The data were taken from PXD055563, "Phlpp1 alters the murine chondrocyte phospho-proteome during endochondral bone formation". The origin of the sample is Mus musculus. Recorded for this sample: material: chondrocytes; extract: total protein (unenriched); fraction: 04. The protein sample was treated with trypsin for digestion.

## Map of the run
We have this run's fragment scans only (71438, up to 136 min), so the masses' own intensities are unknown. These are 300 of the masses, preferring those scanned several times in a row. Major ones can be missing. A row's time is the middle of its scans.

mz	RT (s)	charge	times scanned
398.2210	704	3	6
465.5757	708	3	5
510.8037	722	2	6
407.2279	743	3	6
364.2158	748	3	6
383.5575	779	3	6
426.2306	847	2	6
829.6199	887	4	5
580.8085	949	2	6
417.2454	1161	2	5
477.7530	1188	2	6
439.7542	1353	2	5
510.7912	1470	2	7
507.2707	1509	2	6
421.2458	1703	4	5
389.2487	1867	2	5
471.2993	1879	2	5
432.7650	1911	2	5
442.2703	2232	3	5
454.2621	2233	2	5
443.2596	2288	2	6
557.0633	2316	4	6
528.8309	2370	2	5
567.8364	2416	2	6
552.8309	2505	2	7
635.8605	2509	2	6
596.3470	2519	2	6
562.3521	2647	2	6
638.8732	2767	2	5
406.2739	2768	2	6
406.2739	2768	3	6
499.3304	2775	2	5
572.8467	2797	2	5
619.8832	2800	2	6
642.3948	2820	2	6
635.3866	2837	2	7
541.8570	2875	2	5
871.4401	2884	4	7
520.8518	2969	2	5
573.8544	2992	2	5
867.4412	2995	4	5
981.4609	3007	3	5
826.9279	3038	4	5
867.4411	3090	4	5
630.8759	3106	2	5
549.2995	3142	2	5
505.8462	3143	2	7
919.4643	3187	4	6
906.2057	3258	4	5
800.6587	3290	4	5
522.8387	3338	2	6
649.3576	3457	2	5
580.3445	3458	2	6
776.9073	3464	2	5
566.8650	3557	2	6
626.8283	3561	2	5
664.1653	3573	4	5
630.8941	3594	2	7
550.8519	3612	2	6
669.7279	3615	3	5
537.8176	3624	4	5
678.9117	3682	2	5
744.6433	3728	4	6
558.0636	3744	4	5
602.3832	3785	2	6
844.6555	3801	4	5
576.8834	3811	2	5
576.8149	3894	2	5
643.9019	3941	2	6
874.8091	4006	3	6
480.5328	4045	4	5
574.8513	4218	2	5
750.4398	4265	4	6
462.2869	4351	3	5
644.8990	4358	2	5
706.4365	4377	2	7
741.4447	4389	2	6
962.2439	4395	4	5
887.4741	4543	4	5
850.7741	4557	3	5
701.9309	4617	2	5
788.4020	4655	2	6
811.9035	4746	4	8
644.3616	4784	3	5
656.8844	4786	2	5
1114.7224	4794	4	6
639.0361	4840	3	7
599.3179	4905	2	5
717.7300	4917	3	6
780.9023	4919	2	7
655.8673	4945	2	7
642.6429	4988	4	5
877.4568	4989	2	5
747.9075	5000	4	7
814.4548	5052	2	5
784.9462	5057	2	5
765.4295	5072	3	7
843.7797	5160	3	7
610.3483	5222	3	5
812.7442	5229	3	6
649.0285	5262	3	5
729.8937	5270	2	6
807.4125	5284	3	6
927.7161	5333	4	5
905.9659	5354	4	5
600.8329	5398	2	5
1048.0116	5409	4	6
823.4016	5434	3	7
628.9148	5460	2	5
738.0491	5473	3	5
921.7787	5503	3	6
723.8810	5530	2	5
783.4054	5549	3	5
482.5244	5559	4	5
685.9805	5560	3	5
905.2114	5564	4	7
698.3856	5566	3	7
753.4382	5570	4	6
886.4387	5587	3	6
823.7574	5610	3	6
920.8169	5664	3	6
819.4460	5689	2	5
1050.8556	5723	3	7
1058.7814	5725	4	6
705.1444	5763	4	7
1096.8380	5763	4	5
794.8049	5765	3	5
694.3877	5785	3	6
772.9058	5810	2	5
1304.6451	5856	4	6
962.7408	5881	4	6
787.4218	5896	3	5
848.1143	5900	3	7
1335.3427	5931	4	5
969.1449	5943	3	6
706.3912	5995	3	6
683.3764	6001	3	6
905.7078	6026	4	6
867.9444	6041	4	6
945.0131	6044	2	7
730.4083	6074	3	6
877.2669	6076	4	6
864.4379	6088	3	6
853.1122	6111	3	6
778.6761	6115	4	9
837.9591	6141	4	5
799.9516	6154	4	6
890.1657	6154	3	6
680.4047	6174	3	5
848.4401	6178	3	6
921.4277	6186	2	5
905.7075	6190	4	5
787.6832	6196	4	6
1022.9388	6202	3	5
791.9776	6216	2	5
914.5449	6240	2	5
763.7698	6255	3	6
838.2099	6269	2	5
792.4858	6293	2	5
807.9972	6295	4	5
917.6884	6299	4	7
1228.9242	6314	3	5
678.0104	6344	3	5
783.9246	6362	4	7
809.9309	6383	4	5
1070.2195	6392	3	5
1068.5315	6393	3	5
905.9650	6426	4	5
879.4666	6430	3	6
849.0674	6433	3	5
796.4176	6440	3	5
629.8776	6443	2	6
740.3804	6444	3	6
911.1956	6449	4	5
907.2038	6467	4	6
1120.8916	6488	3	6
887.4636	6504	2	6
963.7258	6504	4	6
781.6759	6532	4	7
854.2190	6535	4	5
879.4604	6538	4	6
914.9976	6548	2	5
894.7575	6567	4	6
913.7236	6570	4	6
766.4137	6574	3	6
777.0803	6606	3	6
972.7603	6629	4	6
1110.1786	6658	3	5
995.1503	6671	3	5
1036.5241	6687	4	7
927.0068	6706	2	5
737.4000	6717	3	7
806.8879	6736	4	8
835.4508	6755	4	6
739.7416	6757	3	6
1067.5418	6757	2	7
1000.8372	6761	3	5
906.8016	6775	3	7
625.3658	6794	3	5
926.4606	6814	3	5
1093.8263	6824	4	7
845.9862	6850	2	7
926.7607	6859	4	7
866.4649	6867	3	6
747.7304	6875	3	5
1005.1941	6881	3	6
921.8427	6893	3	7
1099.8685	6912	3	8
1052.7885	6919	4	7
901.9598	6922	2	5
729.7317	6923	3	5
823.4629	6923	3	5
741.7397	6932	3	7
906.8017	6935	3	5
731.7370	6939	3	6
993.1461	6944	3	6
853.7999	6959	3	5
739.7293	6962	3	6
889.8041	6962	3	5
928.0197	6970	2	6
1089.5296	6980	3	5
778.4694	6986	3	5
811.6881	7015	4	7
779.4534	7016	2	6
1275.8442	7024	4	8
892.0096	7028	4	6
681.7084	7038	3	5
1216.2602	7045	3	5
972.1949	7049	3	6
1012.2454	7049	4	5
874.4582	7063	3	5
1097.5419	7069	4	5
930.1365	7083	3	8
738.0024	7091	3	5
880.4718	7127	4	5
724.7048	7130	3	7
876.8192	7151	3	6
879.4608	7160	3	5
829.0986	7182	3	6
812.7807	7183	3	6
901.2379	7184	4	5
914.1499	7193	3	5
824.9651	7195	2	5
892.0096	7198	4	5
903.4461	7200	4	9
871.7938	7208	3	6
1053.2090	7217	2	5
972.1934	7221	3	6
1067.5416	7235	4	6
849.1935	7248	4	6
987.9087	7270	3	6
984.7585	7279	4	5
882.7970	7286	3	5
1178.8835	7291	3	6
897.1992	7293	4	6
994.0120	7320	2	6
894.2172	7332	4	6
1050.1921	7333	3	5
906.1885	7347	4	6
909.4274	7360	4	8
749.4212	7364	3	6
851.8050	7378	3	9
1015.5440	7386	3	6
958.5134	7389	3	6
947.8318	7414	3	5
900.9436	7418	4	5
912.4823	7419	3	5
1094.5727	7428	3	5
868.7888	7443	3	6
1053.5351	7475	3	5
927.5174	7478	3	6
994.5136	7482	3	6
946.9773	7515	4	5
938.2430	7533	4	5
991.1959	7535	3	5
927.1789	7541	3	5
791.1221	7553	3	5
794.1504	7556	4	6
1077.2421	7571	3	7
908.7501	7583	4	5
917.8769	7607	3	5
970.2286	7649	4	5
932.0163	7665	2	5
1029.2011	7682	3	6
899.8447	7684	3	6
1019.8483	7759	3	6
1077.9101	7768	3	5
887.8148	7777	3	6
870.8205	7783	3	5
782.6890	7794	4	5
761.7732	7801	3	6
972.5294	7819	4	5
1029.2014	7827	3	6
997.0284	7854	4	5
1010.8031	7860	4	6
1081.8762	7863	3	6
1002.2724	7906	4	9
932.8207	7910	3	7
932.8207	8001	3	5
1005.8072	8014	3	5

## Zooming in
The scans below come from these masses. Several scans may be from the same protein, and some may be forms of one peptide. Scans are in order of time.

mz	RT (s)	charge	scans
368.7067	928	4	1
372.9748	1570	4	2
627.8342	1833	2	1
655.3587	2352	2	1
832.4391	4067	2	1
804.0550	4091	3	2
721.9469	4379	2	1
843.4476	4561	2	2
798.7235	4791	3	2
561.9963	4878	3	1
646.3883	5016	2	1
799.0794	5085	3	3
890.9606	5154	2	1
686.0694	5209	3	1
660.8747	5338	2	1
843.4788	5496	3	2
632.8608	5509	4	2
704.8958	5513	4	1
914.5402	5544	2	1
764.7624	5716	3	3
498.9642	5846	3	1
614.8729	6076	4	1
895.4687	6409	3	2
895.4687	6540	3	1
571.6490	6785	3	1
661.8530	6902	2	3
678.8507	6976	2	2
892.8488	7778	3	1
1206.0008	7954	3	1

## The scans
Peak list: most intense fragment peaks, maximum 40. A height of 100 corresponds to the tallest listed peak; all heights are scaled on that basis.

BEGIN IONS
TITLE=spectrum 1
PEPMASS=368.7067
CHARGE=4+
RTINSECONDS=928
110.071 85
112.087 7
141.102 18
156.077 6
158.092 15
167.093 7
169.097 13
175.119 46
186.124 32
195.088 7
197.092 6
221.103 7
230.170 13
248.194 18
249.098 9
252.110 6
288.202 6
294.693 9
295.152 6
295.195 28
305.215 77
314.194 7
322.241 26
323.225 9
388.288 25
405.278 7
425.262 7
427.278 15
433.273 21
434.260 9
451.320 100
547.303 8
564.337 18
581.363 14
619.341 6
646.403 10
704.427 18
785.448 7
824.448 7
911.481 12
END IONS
Peak labels: y1 +R 175.12 | y4 +HLR 581.36 | y6 +NE 824.45 | y7 +S 911.48 | b1 +[+304.2071]-Q 433.27 | y1-NH3 158.09 | y2-NH3 314.19 | y3-NH3 427.28 | y4-NH3 564.34 | a1 405.28 | immonium H 110.07 | immonium R-NH3 112.09 | whole tag 305.22
Likeliest peptide: [+304.2071]-QQSNEHLRR
Reliability: 0.99

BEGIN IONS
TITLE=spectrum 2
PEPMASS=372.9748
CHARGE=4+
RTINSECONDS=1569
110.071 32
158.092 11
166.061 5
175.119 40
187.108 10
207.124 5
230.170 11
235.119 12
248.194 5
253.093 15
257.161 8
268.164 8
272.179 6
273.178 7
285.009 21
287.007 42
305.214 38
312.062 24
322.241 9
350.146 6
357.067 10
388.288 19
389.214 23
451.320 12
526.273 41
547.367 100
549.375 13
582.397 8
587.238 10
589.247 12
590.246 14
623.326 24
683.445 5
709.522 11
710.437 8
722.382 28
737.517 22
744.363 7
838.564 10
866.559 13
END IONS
Peak labels: y1 +R 175.12 | y3 +DV 389.21 | y4 +H 526.27 | y5 +P 623.33 | b1 +[+304.2071]-K[+304.2071] 737.52 | b2 +E 866.56 | y1-NH3 158.09 | y2-NH3 257.16 | a1 709.52 | a2 838.56 | int(PHD) 350.15 | immonium H 110.07 | whole tag 305.21
Likeliest peptide: [+304.2071]-K[+304.2071]EPHDVR
Reliability: 0.99

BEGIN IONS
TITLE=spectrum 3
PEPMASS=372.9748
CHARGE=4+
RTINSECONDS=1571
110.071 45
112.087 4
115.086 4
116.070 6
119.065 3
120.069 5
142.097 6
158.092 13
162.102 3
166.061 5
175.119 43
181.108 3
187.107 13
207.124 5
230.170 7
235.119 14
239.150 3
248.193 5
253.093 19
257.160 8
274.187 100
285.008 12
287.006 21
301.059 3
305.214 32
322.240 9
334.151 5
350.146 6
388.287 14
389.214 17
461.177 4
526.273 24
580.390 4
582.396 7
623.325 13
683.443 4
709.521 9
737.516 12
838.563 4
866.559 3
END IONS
Same precursor as scan 2 and at about the same time. The peaks in common include scan 2's b1, b2, y1, y3, y4 and y5.
Peak labels: y1 +R 175.12 | y2 +V 274.19 | y3 +D 389.21 | y4 +H 526.27 | y5 +P 623.33 | b1 +[+304.2071]-K[+304.2071] 737.52 | b2 +E 866.56 | y1-NH3 158.09 | y2-NH3 257.16 | a1 709.52 | a2 838.56 | int(PH-CO) 207.12 | int(PH) 235.12 | int(HD) 253.09 | int(PHD) 350.15 | immonium H 110.07 | immonium R-NH3 112.09 | whole tag 305.21
Likeliest peptide: [+304.2071]-K[+304.2071]EPHDVR
Reliability: 0.99

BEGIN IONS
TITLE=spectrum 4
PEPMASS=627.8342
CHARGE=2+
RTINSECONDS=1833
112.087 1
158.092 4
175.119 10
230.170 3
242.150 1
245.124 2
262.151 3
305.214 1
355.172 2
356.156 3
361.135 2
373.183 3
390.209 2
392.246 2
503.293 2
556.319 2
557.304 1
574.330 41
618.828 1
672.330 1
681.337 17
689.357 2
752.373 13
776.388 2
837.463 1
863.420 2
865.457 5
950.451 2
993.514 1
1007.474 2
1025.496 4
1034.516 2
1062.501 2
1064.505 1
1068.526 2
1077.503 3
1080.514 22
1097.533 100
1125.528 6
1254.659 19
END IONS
Peak labels: y1 +R 175.12 | y2 +S 262.15 | y3 +Q 390.21 | y4 +L 503.29 | y5 +A 574.33 | y6 +D 689.36 | y7 +S 776.39 | y8 +S 863.42 | b1 +[+304.2071]-S 392.25 | b4 +SSD 681.34 | b5 +A 752.37 | b6 +L 865.46 | b7 +Q 993.51 | y1-NH3 158.09 | y2-NH3 245.12 | y3-NH3 373.18 | y5-H2O 556.32 | y5-NH3 557.30 | y6-NH3 672.33 | a6 837.46 | precursor-H2O++ 618.83 | precursor 1254.66 | int(SSDA) 361.14 | immonium R-NH3 112.09 | whole tag 305.21
Likeliest peptide: [+304.2071]-SSSDALQSR
Reliability: 0.99

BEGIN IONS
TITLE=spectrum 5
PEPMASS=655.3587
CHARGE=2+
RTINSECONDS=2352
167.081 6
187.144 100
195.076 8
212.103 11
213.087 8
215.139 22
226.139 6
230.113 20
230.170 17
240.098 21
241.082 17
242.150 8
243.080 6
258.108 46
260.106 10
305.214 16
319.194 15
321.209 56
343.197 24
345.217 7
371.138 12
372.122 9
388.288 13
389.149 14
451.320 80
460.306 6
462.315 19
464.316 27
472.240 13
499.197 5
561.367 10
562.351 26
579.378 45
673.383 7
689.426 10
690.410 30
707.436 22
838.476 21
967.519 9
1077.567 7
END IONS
Peak labels: y1 +K[+304.2071] 451.32 | y2 +Q 579.38 | y3 +Q 707.44 | y4 +M 838.48 | y5 +E 967.52 | b2 +TI 215.14 | b3 +Q 343.20 | b4 +E 472.24 | y2-H2O 561.37 | y2-NH3 562.35 | y3-H2O 689.43 | y3-NH3 690.41 | y6-H2O 1077.57 | a2 187.14 | int(QE-CO) 230.11 | int(QE-H2O) 240.10 | int(IQ) 242.15 | int(QE) 258.11 | int(MQ) 260.11 | int(QEM-H2O) 371.14 | int(QEM) 389.15 | whole tag 305.21
Likeliest peptide: TIQEMQQK[+304.2071]
Reliability: 0.99

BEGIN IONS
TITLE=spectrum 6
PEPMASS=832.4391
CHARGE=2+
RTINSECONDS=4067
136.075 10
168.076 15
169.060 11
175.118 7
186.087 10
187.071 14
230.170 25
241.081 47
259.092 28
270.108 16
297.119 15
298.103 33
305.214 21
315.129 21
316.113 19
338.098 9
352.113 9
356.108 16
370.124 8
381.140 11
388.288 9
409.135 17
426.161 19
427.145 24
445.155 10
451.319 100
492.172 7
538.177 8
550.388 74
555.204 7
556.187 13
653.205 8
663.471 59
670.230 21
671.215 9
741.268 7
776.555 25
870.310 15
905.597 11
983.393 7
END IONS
Peak labels: nothing assigned
Likeliest peptide: unknown

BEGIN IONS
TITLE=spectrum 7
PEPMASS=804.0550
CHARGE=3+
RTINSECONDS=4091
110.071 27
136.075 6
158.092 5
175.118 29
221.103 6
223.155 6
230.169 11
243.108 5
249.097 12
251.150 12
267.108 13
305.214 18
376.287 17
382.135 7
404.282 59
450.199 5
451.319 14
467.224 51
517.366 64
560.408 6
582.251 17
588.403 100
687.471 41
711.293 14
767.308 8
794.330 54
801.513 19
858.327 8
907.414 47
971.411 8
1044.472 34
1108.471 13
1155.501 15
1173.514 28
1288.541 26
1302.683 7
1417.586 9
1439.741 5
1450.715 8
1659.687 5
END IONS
Peak labels: y1 +R 175.12 | y3 +YE 467.22 | y4 +D 582.25 | y5 +E 711.29 | y6 +M[+15.9949] 858.33 | y7 +L 971.41 | y8 +H 1108.47 | b1 +[+304.2071]-V 404.28 | b2 +L 517.37 | b3 +A 588.40 | b4 +V 687.47 | b5 +N 801.51 | b9 1302.68 | b10 +H 1439.74 | y1-NH3 158.09 | y3-NH3 450.20 | y6-CH4SO 794.33 | y7-CH4SO 907.41 | y8-CH4SO 1044.47 | y9-CH4SO 1173.51 | y10-CH4SO 1288.54 | y11-CH4SO 1417.59 | y13-CH4SO 1659.69 | a1 376.29 | a3 560.41 | int(HL-CO) 223.16 | int(NQ) 243.11 | int(EH-H2O) 249.10 | int(HL) 251.15 | int(EH) 267.11 | int(N[+0.9840]EH) 382.14 | immonium H 110.07 | immonium Y 136.08 | whole tag 305.21
Likeliest peptide: [+304.2071]-VLAVNQEN[+0.9840]EHLM[+15.9949]EDYER
Reliability: 0.90

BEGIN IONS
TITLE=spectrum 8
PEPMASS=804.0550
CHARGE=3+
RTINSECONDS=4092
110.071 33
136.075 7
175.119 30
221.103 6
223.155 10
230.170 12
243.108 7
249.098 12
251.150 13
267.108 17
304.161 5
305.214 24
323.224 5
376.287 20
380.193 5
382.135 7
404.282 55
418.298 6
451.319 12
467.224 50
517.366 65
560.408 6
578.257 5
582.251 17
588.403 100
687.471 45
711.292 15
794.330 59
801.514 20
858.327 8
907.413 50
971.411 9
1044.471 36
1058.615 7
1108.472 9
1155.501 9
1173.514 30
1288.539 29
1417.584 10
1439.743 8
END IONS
The same precursor as scan 7 and at about the same time. The peaks in common include scan 7's b10, y1, y3, y4, y5, y6, y7 and y8.
Peak labels: y1 +R 175.12 | y2 +E 304.16 | y3 +Y 467.22 | y4 +D 582.25 | y5 +E 711.29 | y6 +M[+15.9949] 858.33 | y7 +L 971.41 | y8 +H 1108.47 | b1 +[+304.2071]-V 404.28 | b2 +L 517.37 | b3 +A 588.40 | b4 +V 687.47 | b5 +N 801.51 | b7 +QE 1058.62 | b10 +N[+0.9840]EH 1439.74 | y6-CH4SO 794.33 | y7-CH4SO 907.41 | y8-CH4SO 1044.47 | y9-CH4SO 1173.51 | y10-CH4SO 1288.54 | y11-CH4SO 1417.58 | a1 376.29 | a3 560.41 | int(HL-CO) 223.16 | int(NQ) 243.11 | int(EH-H2O) 249.10 | int(HL) 251.15 | int(EH) 267.11 | int(EHL) 380.19 | int(N[+0.9840]EH) 382.14 | immonium H 110.07 | immonium Y 136.08 | whole tag 305.21
Likeliest peptide: [+304.2071]-VLAVNQEN[+0.9840]EHLM[+15.9949]EDYER
Reliability: 0.95

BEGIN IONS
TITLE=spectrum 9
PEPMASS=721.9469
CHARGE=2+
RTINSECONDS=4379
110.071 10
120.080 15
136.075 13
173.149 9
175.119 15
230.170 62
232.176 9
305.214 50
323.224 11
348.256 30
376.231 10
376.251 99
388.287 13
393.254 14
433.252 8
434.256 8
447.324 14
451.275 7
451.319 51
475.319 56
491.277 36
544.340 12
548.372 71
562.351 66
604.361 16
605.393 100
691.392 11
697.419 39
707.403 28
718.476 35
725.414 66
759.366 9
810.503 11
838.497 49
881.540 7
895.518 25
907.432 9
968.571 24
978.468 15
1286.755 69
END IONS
Peak labels: y1 +K[+304.2071] 451.32 | y2 +P 548.37 | y3 +G 605.39 | y4 +L 718.48 | y5 +Y 881.54 | y6 +S 968.57 | b1 +[+304.2071]-A 376.25 | b2 +V 475.32 | b3 +S 562.35 | b4 +Y 725.41 | b5 +L 838.50 | b6 +G 895.52 | b3-H2O 544.34 | b4-H2O 707.40 | a1 348.26 | a2 447.32 | a4 697.42 | a5 810.50 | immonium Y 136.08 | whole tag 305.21
Likeliest peptide: [+304.2071]-AVSYLGPK[+304.2071]
Reliability: 0.99

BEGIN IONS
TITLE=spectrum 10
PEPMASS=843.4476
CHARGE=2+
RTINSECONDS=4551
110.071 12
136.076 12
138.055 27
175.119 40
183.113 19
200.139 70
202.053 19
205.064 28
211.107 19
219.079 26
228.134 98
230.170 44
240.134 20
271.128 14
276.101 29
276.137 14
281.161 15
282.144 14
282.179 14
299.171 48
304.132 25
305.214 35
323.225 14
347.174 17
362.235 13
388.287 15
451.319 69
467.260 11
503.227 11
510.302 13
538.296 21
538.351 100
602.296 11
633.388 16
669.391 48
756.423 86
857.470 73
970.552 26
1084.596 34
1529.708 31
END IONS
Peak labels: y1 +K[+304.2071] 451.32 | y2 +S 538.35 | y3 +M 669.39 | y4 +S 756.42 | y5 +T 857.47 | y6 +L 970.55 | y7 +N 1084.60 | b2 +NL 228.13 | b3 +A 299.17 | b5 +M[+15.9949]G 503.23 | b6 +V 602.30 | b2-NH3 211.11 | b3-H2O 281.16 | b3-NH3 282.14 | b6-CH4SO 538.30 | a2 200.14 | int(M[+15.9949]G) 205.06 | int(AM[+15.9949]) 219.08 | int(AM[+15.9949]G) 276.10 | int(M[+15.9949]GV) 304.13 | whole tag 305.21
Likeliest peptide: NLAM[+15.9949]GVNLTSMSK[+304.2071]
Reliability: 0.99

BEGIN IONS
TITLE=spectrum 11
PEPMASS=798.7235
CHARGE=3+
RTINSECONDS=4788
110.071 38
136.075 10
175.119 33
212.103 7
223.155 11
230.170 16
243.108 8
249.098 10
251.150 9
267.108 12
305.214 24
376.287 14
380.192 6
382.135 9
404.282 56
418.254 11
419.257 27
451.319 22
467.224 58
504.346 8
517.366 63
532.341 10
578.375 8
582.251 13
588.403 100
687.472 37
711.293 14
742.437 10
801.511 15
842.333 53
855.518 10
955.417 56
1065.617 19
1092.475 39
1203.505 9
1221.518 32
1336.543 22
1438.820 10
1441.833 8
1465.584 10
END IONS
Relative to scan 7, this peptide measures about 15.99 Da lighter. Recurring here: scan 7's b2, b3, b4, b5, y1, y3, y4 and y5. Moved by the same mass: that scan's y6 to 842.33, y7 to 955.42, y8 to 1092.48.
Peak labels: y1 +R 175.12 | y3 +YE 467.22 | y4 +D 582.25 | y5 +E 711.29 | y6 +M 842.33 | y7 +L 955.42 | y8 +H 1092.48 | y9 +E 1221.52 | y10 +N[+0.9840] 1336.54 | y11 +E 1465.58 | b1 +[+304.2071]-V 404.28 | b2 +L 517.37 | b3 +A 588.40 | b4 +V 687.47 | b5 +N 801.51 | y9-H2O 1203.51 | a1 376.29 | int(HL-CO) 223.16 | int(NQ) 243.11 | int(EH-H2O) 249.10 | int(HL) 251.15 | int(EH) 267.11 | int(EHL) 380.19 | int(N[+0.9840]EH) 382.14 | immonium H 110.07 | immonium Y 136.08 | whole tag 305.21
Likeliest peptide: [+304.2071]-VLAVNQEN[+0.9840]EHLMEDYER
Reliability: 0.99

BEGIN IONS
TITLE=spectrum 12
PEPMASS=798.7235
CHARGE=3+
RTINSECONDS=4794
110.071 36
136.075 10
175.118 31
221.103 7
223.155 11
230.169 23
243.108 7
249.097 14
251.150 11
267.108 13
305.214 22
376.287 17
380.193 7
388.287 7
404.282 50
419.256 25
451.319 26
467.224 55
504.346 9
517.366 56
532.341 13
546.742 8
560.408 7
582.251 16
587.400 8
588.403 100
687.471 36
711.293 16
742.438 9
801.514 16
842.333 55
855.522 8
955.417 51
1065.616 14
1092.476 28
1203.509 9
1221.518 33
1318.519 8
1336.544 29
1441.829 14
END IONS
The same precursor as scan 11 and at about the same time. Recurring here: scan 11's y3, y4, y5, y6, y7, y8, y9 and y10.
Peak labels: y1 +R 175.12 | y3 +YE 467.22 | y4 +D 582.25 | y5 +E 711.29 | y6 +M 842.33 | y7 +L 955.42 | y8 +H 1092.48 | y8++ 546.74 | y9 +E 1221.52 | y10 +N[+0.9840] 1336.54 | b1 +[+304.2071]-V 404.28 | b2 +L 517.37 | b3 +A 588.40 | b4 +V 687.47 | b5 +N 801.51 | y9-H2O 1203.51 | a1 376.29 | a3 560.41 | int(HL-CO) 223.16 | int(NQ) 243.11 | int(EH-H2O) 249.10 | int(HL) 251.15 | int(EH) 267.11 | int(EHL) 380.19 | immonium H 110.07 | immonium Y 136.08 | whole tag 305.21
Likeliest peptide: [+304.2071]-VLAVNQEN[+0.9840]EHLMEDYER
Reliability: 0.99

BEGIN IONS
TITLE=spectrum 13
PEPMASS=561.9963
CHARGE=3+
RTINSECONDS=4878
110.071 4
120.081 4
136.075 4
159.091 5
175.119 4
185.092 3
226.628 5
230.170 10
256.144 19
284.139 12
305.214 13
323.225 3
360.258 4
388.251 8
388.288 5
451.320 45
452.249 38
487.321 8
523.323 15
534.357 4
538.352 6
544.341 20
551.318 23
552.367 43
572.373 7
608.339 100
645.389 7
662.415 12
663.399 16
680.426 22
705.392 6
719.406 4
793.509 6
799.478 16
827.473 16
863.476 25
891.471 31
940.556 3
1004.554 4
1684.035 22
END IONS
Peak labels: y1 +K[+304.2071] 451.32 | y2 +T 552.37 | y3 +Q 680.43 | y4 +I 793.51 | b1 +[+304.2071]-M[+15.9949] 452.25 | b2 +V 551.32 | b3 +G 608.34 | b4 +P 705.39 | b5 +W 891.47 | b6 +I 1004.55 | y2-H2O 534.36 | y3-H2O 662.42 | y3-NH3 663.40 | y4-H2O++ 388.25 | b2-CH4SO 487.32 | b3-CH4SO 544.34 | b5-CH4SO 827.47 | b6-CH4SO 940.56 | a2 523.32 | a5 863.48 | int(PW-CO) 256.14 | int(PW) 284.14 | immonium W 159.09 | whole tag 305.21
Likeliest peptide: [+304.2071]-M[+15.9949]VGPWIQTK[+304.2071]
Reliability: 0.99

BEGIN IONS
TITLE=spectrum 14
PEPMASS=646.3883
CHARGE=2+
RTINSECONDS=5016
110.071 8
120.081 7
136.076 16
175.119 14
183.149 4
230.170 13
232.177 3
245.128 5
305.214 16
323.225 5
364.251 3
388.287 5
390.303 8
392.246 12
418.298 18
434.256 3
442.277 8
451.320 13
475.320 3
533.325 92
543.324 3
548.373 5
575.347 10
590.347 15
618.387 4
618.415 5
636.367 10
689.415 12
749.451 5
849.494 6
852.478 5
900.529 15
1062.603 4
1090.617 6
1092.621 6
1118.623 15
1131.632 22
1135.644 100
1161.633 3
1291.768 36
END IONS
Peak labels: y1 +R 175.12 | y4 +PIG 442.28 | y5 +T 543.32 | y8 +PFI 900.53 | b1 +[+304.2071]-S 392.25 | b3 +PF 636.37 | b4 +I 749.45 | a1 364.25 | precursor 1291.77 | immonium F 120.08 | whole tag 305.21
Likeliest peptide: [+304.2071]-SPFITPIGR
Reliability: 0.90

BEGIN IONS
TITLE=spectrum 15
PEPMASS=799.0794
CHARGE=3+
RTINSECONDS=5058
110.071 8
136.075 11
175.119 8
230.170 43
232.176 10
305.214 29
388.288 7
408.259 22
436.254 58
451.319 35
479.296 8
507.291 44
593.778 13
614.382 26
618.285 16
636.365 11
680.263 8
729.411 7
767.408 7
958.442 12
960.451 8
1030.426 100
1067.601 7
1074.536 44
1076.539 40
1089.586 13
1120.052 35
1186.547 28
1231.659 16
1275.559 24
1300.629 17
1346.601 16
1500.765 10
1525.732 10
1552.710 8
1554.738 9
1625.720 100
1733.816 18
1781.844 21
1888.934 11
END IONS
Peak labels: y1 +K[+304.2071] 451.32 | y2 +Y 614.38 | y3 +D 729.41 | y7 1067.60 | y12 1500.77 | y15 +PYQ 1888.93 | b1 +[+304.2071]-M 436.25 | b2 +A 507.29 | b4 +PY 767.41 | b8 1186.55 | b15 1781.84 | a1 408.26 | a2 479.30 | int(PYQGPD[+21.9819]) 680.26 | immonium Y 136.08 | whole tag 305.21
Likeliest peptide: [+304.2071]-MAPYQGPDAAPGALDYK[+304.2071] with a sodium ion in place of a proton (+21.982 Da) (unlocalised)
Reliability: 0.90

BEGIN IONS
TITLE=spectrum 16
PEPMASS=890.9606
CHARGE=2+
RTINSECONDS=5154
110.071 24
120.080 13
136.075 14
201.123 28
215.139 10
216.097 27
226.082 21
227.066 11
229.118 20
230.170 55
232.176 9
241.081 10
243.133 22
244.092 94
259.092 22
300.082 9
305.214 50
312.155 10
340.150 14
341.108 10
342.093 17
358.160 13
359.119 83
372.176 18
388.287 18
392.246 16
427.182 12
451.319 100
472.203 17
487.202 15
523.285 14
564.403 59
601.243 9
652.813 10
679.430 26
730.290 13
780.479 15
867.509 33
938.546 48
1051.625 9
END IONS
Peak labels: y1 +K[+304.2071] 451.32 | y2 +L 564.40 | y3 +D 679.43 | y4 +T 780.48 | y5 +S 867.51 | y6 +A 938.55 | y7 +I 1051.63 | b2 +NE 244.09 | b3 +D 359.12 | b4 +L 472.20 | b5 +E 601.24 | b6 +E 730.29 | b2-H2O 226.08 | b2-NH3 227.07 | b3-H2O 341.11 | b3-NH3 342.09 | a2 216.10 | int(DL-CO) 201.12 | int(LE-CO) 215.14 | int(DL) 229.12 | int(EE-H2O) 241.08 | int(LE) 243.13 | int(EE) 259.09 | int(EDL-H2O) 340.15 | int(EDL) 358.16 | int(LEE) 372.18 | int(EDLE) 487.20 | whole tag 305.21
Likeliest peptide: NEDLEEIASTDLK[+304.2071]
Reliability: 0.99

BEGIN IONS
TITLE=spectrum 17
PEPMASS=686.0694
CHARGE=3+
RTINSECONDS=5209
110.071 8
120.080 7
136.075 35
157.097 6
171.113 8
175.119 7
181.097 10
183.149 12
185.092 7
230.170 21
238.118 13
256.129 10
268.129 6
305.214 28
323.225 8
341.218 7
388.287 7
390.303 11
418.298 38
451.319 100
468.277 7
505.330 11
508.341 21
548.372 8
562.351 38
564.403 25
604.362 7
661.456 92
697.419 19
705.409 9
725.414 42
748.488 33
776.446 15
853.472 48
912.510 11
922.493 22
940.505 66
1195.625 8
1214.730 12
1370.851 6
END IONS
Peak labels: y1 +K[+304.2071] 451.32 | y2 +I 564.40 | y3 +P 661.46 | y4 +S 748.49 | b1 +[+304.2071]-I 418.30 | b2 +S 505.33 | b3 +G 562.35 | b4 +Y 725.41 | b5 +Q 853.47 | b6 +S 940.51 | b9 +PTG 1195.63 | b6-H2O 922.49 | a1 390.30 | a4 697.42 | a6 912.51 | int(SP-CO) 157.10 | int(GL) 171.11 | int(SP) 185.09 | int(PTG-H2O) 238.12 | int(PTG) 256.13 | immonium Y 136.08 | whole tag 305.21
Likeliest peptide: [+304.2071]-ISGYQSPTGLSPIK[+304.2071]
Reliability: 0.99

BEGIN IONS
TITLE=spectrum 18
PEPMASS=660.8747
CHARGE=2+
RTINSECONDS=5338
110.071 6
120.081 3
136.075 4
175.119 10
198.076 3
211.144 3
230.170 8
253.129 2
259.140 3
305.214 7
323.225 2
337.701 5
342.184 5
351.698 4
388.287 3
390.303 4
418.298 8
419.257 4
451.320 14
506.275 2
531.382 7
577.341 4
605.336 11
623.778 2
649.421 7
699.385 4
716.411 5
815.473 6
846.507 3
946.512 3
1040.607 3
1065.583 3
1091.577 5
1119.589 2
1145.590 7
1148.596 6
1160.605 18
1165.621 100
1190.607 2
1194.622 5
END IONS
Peak labels: y1 +R 175.12 | y4 +MVT 506.28 | y6 +PI 716.41 | b2 +[+304.2071]-GG 419.26 | b3 +W 605.34 | b5 +PI 815.47 | b6 +M 946.51 | y2-NH3 259.14 | y6-NH3 699.39 | a3 577.34 | whole tag 305.21
Likeliest peptide: [+304.2071]-GGWPIMVTR
Reliability: 0.99

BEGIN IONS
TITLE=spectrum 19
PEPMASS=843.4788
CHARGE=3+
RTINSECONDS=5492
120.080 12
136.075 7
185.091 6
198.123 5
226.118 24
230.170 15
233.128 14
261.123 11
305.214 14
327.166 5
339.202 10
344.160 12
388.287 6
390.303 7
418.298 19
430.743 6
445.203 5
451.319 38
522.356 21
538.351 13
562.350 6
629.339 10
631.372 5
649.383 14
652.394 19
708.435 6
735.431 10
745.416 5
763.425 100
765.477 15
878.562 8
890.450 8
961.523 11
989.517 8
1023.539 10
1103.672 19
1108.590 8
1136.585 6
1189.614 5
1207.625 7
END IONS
Peak labels: y1 +K[+304.2071] 451.32 | y2 +S 538.35 | y3 +N 652.39 | y4 +I 765.48 | y5 +I 878.56 | y7 +PQ 1103.67 | b1 +[+304.2071]-L 418.30 | b3 +SG 562.35 | b4 +S 649.38 | b5 +N 763.43 | b7 +PY 1023.54 | b4-H2O 631.37 | b5-H2O 745.42 | b9-H2O 1207.63 | a1 390.30 | a5 735.43 | int(PQ-CO) 198.12 | int(PQ) 226.12 | int(PY-CO) 233.13 | int(PY) 261.12 | int(TPQ) 327.17 | int(PQI) 339.20 | immonium Y 136.08 | whole tag 305.21
Likeliest peptide: [+304.2071]-LSGSNPYTTVTPQIINSK[+304.2071]
Reliability: 0.99

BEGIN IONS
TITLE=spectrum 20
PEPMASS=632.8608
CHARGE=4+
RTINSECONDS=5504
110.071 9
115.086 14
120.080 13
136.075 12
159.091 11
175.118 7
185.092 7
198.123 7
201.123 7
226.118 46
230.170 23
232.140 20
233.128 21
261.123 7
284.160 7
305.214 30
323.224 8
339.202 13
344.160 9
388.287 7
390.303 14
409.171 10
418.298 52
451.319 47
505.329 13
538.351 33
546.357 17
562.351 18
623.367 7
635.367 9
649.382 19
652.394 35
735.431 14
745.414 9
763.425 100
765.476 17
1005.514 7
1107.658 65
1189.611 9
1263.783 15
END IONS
The same neutral mass as scan 19, at another charge and at about the same time. Shared peaks include that scan's b1, b3, b4, b5, y1, y2, y3 and y4.
Peak labels: y1 +K[+304.2071] 451.32 | y2 +S 538.35 | y3 +N 652.39 | y4 +I 765.48 | b1 +[+304.2071]-L 418.30 | b2 +S 505.33 | b3 +G 562.35 | b4 +S 649.38 | b5 +N 763.43 | y3-NH3 635.37 | b5-H2O 745.41 | a1 390.30 | a5 735.43 | int(PQ-CO) 198.12 | int(TV) 201.12 | int(PQ) 226.12 | int(PY-CO) 233.13 | int(PY) 261.12 | int(PQI) 339.20 | immonium Y 136.08 | whole tag 305.21
Likeliest peptide: [+304.2071]-LSGSNPYTTVTPQIINSK[+304.2071]
Reliability: 0.99

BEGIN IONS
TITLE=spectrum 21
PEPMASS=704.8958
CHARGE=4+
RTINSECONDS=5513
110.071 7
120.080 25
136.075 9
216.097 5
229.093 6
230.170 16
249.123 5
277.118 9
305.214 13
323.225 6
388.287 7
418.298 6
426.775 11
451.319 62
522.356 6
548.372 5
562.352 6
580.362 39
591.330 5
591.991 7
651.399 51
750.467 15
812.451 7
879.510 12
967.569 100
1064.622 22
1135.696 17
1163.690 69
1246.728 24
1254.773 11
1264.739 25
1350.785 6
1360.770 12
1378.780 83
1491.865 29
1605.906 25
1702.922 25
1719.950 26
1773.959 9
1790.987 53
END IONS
Peak labels: y1 +K[+304.2071] 451.32 | y2 +E 580.36 | y3 +A 651.40 | y4 +V 750.47 | y5 +E 879.51 | b2++ +[+304.2071]-K[+304.2071]D 426.78 | b3 +D 967.57 | b4 +P 1064.62 | b5 +V 1163.69 | b6 +T 1264.74 | b7 +N 1378.78 | b8 +L 1491.87 | b9 +N 1605.91 | b10 +N 1719.95 | b11 +A 1790.99 | y2-H2O 562.35 | b6-H2O 1246.73 | b7-H2O 1360.77 | b10-NH3 1702.92 | b11-NH3 1773.96 | a5 1135.70 | a7 1350.79 | int(TN) 216.10 | int(NN) 229.09 | int(FE-CO) 249.12 | int(FE) 277.12 | immonium F 120.08 | whole tag 305.21
Likeliest peptide: [+304.2071]-K[+304.2071]DDPVTNLNNAFEVAEK[+304.2071]
Reliability: 0.99

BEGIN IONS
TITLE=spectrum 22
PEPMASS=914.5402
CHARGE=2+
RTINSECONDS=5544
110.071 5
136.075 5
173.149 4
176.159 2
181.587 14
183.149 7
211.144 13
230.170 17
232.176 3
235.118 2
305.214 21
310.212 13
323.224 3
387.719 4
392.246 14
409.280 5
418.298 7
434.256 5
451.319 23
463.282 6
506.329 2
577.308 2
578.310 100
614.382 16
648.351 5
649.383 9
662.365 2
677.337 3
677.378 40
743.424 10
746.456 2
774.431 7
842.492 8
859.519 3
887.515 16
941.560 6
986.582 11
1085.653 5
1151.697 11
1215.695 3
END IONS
Peak labels: y1 +K[+304.2071] 451.32 | y2 +Y 614.38 | y3 +E 743.42 | y4 +V 842.49 | y5 +V 941.56 | y7 +PL 1151.70 | b1 +[+304.2071]-S 392.25 | b2 +A 463.28 | b3 +D 578.31 | b4 +V 677.38 | b5 +P 774.43 | b6 +L 887.52 | b7 +V 986.58 | b8 +V 1085.65 | a4 649.38 | a6 859.52 | int(PL-CO) 183.15 | int(PL) 211.14 | int(VPL) 310.21 | int(VPLV) 409.28 | immonium Y 136.08 | whole tag 305.21
Likeliest peptide: [+304.2071]-SADVPLVVEYK[+304.2071]
Reliability: 0.99

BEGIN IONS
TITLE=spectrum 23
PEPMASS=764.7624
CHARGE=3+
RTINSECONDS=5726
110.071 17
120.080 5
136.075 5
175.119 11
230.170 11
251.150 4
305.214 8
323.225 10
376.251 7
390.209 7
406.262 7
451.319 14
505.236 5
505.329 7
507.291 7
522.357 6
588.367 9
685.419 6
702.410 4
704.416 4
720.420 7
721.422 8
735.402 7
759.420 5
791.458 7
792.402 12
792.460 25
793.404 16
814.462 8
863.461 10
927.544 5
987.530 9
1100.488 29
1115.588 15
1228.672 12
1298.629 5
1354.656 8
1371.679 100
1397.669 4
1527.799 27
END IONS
Peak labels: y1 +K[+304.2071] 451.32 | y2 +A 522.36 | y3 +Y 685.42 | y4 +E 814.46 | y5 +L 927.54 | b4 759.42 | b6 +ID 987.53 | b7 +Q 1115.59 | b8 +L 1228.67 | y2-NH3 505.33 | immonium H 110.07 | immonium Y 136.08 | whole tag 305.21
Likeliest peptide: [+304.2071]-Q[-17.0265]LETIDQLHLEYAK[+304.2071]
Reliability: 0.65
Also possible: [+304.2071]-QLETIDQ[-17.0265]LHLEYAK[+304.2071] [0.05]
The site of the modification is ambiguous.

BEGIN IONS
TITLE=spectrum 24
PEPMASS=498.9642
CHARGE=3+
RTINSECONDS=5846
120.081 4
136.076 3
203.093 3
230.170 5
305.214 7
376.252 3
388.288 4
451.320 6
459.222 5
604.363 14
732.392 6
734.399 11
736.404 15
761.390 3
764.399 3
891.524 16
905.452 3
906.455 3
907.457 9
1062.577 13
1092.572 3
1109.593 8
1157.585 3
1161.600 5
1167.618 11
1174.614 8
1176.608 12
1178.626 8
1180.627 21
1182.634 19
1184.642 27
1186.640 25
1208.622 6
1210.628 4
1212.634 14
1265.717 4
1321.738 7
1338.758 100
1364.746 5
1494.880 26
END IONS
Peak labels: nothing assigned
Likeliest peptide: unidentified

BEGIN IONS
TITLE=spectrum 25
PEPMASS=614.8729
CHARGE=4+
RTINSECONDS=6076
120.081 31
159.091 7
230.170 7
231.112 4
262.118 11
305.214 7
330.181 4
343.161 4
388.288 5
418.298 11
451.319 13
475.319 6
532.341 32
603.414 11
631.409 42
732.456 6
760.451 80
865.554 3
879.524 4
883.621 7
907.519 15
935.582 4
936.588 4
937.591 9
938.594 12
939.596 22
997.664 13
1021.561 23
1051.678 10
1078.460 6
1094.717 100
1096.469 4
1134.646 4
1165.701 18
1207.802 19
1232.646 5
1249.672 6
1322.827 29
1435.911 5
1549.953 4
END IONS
Peak labels: y1 +K[+304.2071] 451.32 | y2 +K[+304.2071] 883.62 | y3 +N 997.66 | y4 +P 1094.72 | y5 +L 1207.80 | y6 +D 1322.83 | y7 +I 1435.91 | y8 +N 1549.95 | b1 +[+304.2071]-L 418.30 | b2 +G 475.32 | b3 +G 532.34 | b4 +V 631.41 | b5 +E 760.45 | b6 +F 907.52 | b7 +N 1021.56 | b8 +I 1134.65 | b9 +D 1249.67 | b9-NH3 1232.65 | a4 603.41 | a5 732.46 | a6 879.52 | int(FN) 262.12 | int(NID) 343.16 | immonium F 120.08 | whole tag 305.21
Likeliest peptide: [+304.2071]-LGGVEFNIDLPNK[+304.2071]K[+304.2071]
Reliability: 0.99

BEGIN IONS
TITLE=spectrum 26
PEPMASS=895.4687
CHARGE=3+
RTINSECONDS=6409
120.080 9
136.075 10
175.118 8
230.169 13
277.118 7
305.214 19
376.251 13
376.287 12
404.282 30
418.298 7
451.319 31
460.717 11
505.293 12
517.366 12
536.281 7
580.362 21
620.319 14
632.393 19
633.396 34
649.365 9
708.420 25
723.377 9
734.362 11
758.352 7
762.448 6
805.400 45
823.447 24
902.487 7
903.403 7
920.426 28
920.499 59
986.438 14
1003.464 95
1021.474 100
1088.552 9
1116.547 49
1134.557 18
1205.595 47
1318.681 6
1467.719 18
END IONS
Peak labels: y1 +K[+304.2071] 451.32 | y2 +E 580.36 | y3 +Q 708.42 | y4 +N[+0.9840] 823.45 | y5 +P 920.50 | b1 +[+304.2071]-A 376.25 | b2 +E 505.29 | b3 +D 620.32 | b4 +N 734.36 | b5 +A 805.40 | b6 +D 920.43 | b7 +T 1021.47 | b8 +L 1134.56 | b9 +A 1205.60 | b10 +L 1318.68 | y5-H2O 902.49 | b6-NH3 903.40 | b7-H2O 1003.46 | b8-H2O 1116.55 | int(FE) 277.12 | immonium F 120.08 | whole tag 305.21
Likeliest peptide: [+304.2071]-AEDNADTLALVFEAPN[+0.9840]QEK[+304.2071]
Reliability: 0.99

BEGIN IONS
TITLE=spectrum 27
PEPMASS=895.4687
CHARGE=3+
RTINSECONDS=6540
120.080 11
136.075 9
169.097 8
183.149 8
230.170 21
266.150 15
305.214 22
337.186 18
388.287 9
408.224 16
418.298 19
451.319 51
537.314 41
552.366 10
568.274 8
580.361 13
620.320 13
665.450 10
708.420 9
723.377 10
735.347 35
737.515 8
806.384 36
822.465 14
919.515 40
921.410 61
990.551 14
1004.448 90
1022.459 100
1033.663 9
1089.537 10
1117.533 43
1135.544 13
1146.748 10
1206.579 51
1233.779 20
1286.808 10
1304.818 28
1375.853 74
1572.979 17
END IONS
The same precursor as scan 26, but 2 min later. A modification may sit on another residue here, which would move the fragments between the two sites. Recurring here: that scan's b3, y1, y2 and y3.
Peak labels: y1 +K[+304.2071] 451.32 | y2 +E 580.36 | y3 +Q 708.42 | y4 +N 822.47 | y5 +P 919.52 | y6 +A 990.55 | b3 +[+304.2071]-AED 620.32 | b4 +N[+0.9840] 735.35 | b5 +A 806.38 | b6 +D 921.41 | b7 +T 1022.46 | b8 +L 1135.54 | b9 +A 1206.58 | b7-H2O 1004.45 | b8-H2O 1117.53 | int(AP) 169.10 | immonium F 120.08 | whole tag 305.21
Likeliest peptide: [+304.2071]-AEDN[+0.9840]ADTLALVFEAPNQEK[+304.2071]
Reliability: 0.99

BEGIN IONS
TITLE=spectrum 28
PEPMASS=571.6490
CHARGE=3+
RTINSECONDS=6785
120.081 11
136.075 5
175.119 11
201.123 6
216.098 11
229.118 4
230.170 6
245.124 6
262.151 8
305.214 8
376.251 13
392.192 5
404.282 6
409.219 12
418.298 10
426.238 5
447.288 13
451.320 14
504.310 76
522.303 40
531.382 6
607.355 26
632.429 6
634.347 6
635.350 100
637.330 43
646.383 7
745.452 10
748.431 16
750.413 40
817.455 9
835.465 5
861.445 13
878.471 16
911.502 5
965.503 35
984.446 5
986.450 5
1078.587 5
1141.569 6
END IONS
Peak labels: y1 +R 175.12 | y2 +S 262.15 | y3 +F 409.22 | y4 +L 522.30 | y5 +D 637.33 | y6 +L 750.41 | y7 +Q 878.47 | y8 +S 965.50 | y9 +L 1078.59 | b1 +[+304.2071]-A 376.25 | b2 +A 447.29 | b3 +G 504.31 | b4 +M 635.35 | b5 +L 748.43 | b6 +S 835.47 | y2-NH3 245.12 | y3-NH3 392.19 | y7-NH3 861.45 | b6-H2O 817.46 | a4 607.36 | int(LS) 201.12 | int(SQ) 216.10 | int(LD) 229.12 | immonium F 120.08 | whole tag 305.21
Likeliest peptide: [+304.2071]-AAGMLSQLDLFSR
Reliability: 0.99

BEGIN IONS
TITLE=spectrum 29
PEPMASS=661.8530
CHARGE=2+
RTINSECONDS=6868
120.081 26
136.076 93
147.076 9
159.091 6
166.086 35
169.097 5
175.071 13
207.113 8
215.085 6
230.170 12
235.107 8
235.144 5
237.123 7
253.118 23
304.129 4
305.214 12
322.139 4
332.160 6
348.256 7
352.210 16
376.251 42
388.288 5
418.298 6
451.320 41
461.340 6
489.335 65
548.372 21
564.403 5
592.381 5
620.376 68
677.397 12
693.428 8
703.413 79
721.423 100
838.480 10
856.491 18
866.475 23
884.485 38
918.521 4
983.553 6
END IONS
Peak labels: y1 +F 166.09 | y2 +S 253.12 | b1 +[+304.2071]-A 376.25 | b2 +I 489.34 | b3 +M 620.38 | b4 +T 721.42 | b5 +Y 884.49 | b6 +V 983.55 | y2-H2O 235.11 | y3-H2O 322.14 | b4-H2O 703.41 | b5-H2O 866.48 | a1 348.26 | a2 461.34 | a3 592.38 | a4 693.43 | a5 856.49 | int(SS-CO) 147.08 | int(SS) 175.07 | immonium F 120.08 | immonium Y 136.08 | whole tag 305.21
Likeliest peptide: [+304.2071]-AIMTYVSSF
Reliability: 0.99

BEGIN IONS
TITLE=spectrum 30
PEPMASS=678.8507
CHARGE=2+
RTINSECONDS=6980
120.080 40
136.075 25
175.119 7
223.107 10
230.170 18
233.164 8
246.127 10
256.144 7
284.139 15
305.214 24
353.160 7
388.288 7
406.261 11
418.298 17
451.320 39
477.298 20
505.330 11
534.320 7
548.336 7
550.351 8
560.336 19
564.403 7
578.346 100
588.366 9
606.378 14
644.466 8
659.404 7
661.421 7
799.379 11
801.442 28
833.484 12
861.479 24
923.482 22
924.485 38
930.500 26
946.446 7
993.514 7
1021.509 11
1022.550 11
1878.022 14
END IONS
Peak labels: y2 +FG 223.11 | b1 +[+304.2071]-T 406.26 | b2 +A 477.30 | b3 +T 578.35 | b5 +PW 861.48 | b6 +C[+57.0215] 1021.51 | b3-H2O 560.34 | a3 550.35 | a5 833.48 | a6 993.51 | immonium F 120.08 | whole tag 305.21
Likeliest peptide: [+304.2071]-TATPWC[+57.0215]IFG
Reliability: 0.99

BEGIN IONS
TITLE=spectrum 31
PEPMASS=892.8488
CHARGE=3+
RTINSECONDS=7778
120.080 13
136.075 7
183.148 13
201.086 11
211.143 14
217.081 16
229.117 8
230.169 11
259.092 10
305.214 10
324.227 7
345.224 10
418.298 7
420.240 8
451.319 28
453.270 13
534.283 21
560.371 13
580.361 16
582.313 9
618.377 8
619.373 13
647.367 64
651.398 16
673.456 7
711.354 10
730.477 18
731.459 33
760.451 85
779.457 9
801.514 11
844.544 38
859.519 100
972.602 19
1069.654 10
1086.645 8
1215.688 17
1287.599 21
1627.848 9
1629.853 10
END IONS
Peak labels: y1 +K[+304.2071] 451.32 | y2 +E 580.36 | y3 +A 651.40 | y4 +Q 779.46 | b1 +[+304.2071]-L 418.30 | b3 +EA 618.38 | b4 +L 731.46 | b5 +L 844.54 | b6 +Q 972.60 | b8 +GG 1086.65 | b9 +E 1215.69 | whole tag 305.21
Likeliest peptide: [+304.2071]-LEALLQGGEVEEVILQAEK[+304.2071]
Reliability: 0.99
Probably mixed in: [+304.2071]-DNLIVPILEEEVQNSVSGESEA/3 at m/z 892.46, with b2 534.28 | b3 647.37 | b4 760.45 | b5 859.52 | b7 1069.65

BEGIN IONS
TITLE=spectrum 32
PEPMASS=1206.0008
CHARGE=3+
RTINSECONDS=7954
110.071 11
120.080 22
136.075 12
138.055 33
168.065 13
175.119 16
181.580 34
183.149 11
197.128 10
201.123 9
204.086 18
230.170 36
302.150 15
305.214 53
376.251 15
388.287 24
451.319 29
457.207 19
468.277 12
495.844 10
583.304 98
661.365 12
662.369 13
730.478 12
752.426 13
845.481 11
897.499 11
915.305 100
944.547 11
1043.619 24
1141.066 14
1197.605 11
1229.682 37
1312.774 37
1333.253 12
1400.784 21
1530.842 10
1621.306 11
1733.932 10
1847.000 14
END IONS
Peak labels: y1 +R 175.12 | y7 661.37 | y9 +AL 845.48 | y10 +V 944.55 | y11 +V 1043.62 | y13 +GE 1229.68 | b1 +[+304.2071]-Y 468.28 | b2 +D 583.30 | b6 1312.77 | int(PPFD) 457.21 | int(PSLK[+304.2071]) 730.48 | immonium F 120.08 | immonium Y 136.08 | whole tag 305.21 | y7 M+1 662.37
Likeliest peptide: [+304.2071]-YDPSLK[+304.2071]PPFDIGFEGIGEVVALGLSASAR with an M+2 precursor
Reliability: 0.90

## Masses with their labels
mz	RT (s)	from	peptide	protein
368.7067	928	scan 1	[+304.2071]-QQSNEHLRR	Actn4
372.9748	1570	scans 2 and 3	[+304.2071]-K[+304.2071]EPHDVR	Dhx29
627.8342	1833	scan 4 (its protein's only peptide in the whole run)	[+304.2071]-SSSDALQSR	Serinc5 (rests on one peptide)
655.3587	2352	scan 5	TIQEMQQK[+304.2071]	Actn4
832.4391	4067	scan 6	not assigned	-
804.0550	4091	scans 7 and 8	[+304.2071]-VLAVNQEN[+0.9840]EHLM[+15.9949]EDYER	Actn4
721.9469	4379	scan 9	[+304.2071]-AVSYLGPK[+304.2071]	Atox1
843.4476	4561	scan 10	NLAM[+15.9949]GVNLTSMSK[+304.2071]	Pcna
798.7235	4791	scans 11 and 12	[+304.2071]-VLAVNQEN[+0.9840]EHLMEDYER	Actn4
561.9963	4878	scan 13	[+304.2071]-M[+15.9949]VGPWIQTK[+304.2071]	Actn4
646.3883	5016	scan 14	[+304.2071]-SPFITPIGR	Dhx29
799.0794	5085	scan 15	[+304.2071]-MAPYQGPDAAPGALDYK[+304.2071] plus a sodium ion in place of a proton (+21.982 Da), site not determined	Actn4
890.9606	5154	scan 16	NEDLEEIASTDLK[+304.2071]	Igbp1
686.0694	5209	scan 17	[+304.2071]-ISGYQSPTGLSPIK[+304.2071]	Ptgr3
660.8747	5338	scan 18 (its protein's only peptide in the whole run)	[+304.2071]-GGWPIMVTR	Glce (rests on one peptide)
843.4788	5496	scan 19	[+304.2071]-LSGSNPYTTVTPQIINSK[+304.2071]	Actn4
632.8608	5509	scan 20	[+304.2071]-LSGSNPYTTVTPQIINSK[+304.2071]	Actn4
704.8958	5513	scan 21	[+304.2071]-K[+304.2071]DDPVTNLNNAFEVAEK[+304.2071]	Actn4
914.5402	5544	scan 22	[+304.2071]-SADVPLVVEYK[+304.2071]	Pcna
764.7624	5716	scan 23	[+304.2071]-Q[-17.0265]LETIDQLHLEYAK[+304.2071] (uncertain)	Actn4, if the peptide is right
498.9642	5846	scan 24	not assigned	-
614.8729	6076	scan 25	[+304.2071]-LGGVEFNIDLPNK[+304.2071]K[+304.2071]	Atox1
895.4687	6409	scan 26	[+304.2071]-AEDNADTLALVFEAPN[+0.9840]QEK[+304.2071]	Pcna
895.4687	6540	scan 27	[+304.2071]-AEDN[+0.9840]ADTLALVFEAPNQEK[+304.2071]	Pcna
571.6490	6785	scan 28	[+304.2071]-AAGMLSQLDLFSR	Igbp1
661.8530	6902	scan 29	[+304.2071]-AIMTYVSSF	Actn4 (or a close relative)
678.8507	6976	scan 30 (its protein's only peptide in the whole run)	[+304.2071]-TATPWC[+57.0215]IFG	B4galt7 (rests on one peptide)
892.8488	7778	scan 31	[+304.2071]-LEALLQGGEVEEVILQAEK[+304.2071]	Ndufa5
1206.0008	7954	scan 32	[+304.2071]-YDPSLK[+304.2071]PPFDIGFEGIGEVVALGLSASAR with an M+2 precursor	Ptgr3

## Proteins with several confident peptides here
- Scans 1, 5, 7, 8, 11, 12, 13, 15, 19, 20, 21 and 29: 8 peptides of Alpha-actinin-4 (Actn4, P57780). These scans cover residues 218-234, 257-265, 285-301, 325-332, 606-623, 645-653, 661-669 and 884-900 of its 912 residues. 1 of the peptides could also come from a close relative. Scan 23 may belong here too.
- Scans 2, 3 and 14: 2 peptides of ATP-dependent RNA helicase DHX29 (Dhx29, Q6PGC1). These scans cover residues 357-363 and 1108-1116 of its 1365 residues.
- Scans 9 and 25: 2 peptides of Copper transport protein ATOX1 (Atox1, O08997). These scans cover residues 26-39 and 61-68 of its 68 residues.
- Scans 10, 22, 26 and 27: 3 peptides of Proliferating cell nuclear antigen (Pcna, P17918). These scans cover residues 65-77, 92-110 and 230-240 of its 261 residues.
- Scans 16 and 28: 2 peptides of Immunoglobulin-binding protein 1 (Igbp1, Q61249). These scans cover residues 53-78 of its 340 residues.
- Scans 17 and 32: 2 peptides of Prostaglandin reductase-3 (Ptgr3, Q8BGC4). These scans cover residues 86-114 and 272-285 of its 377 residues.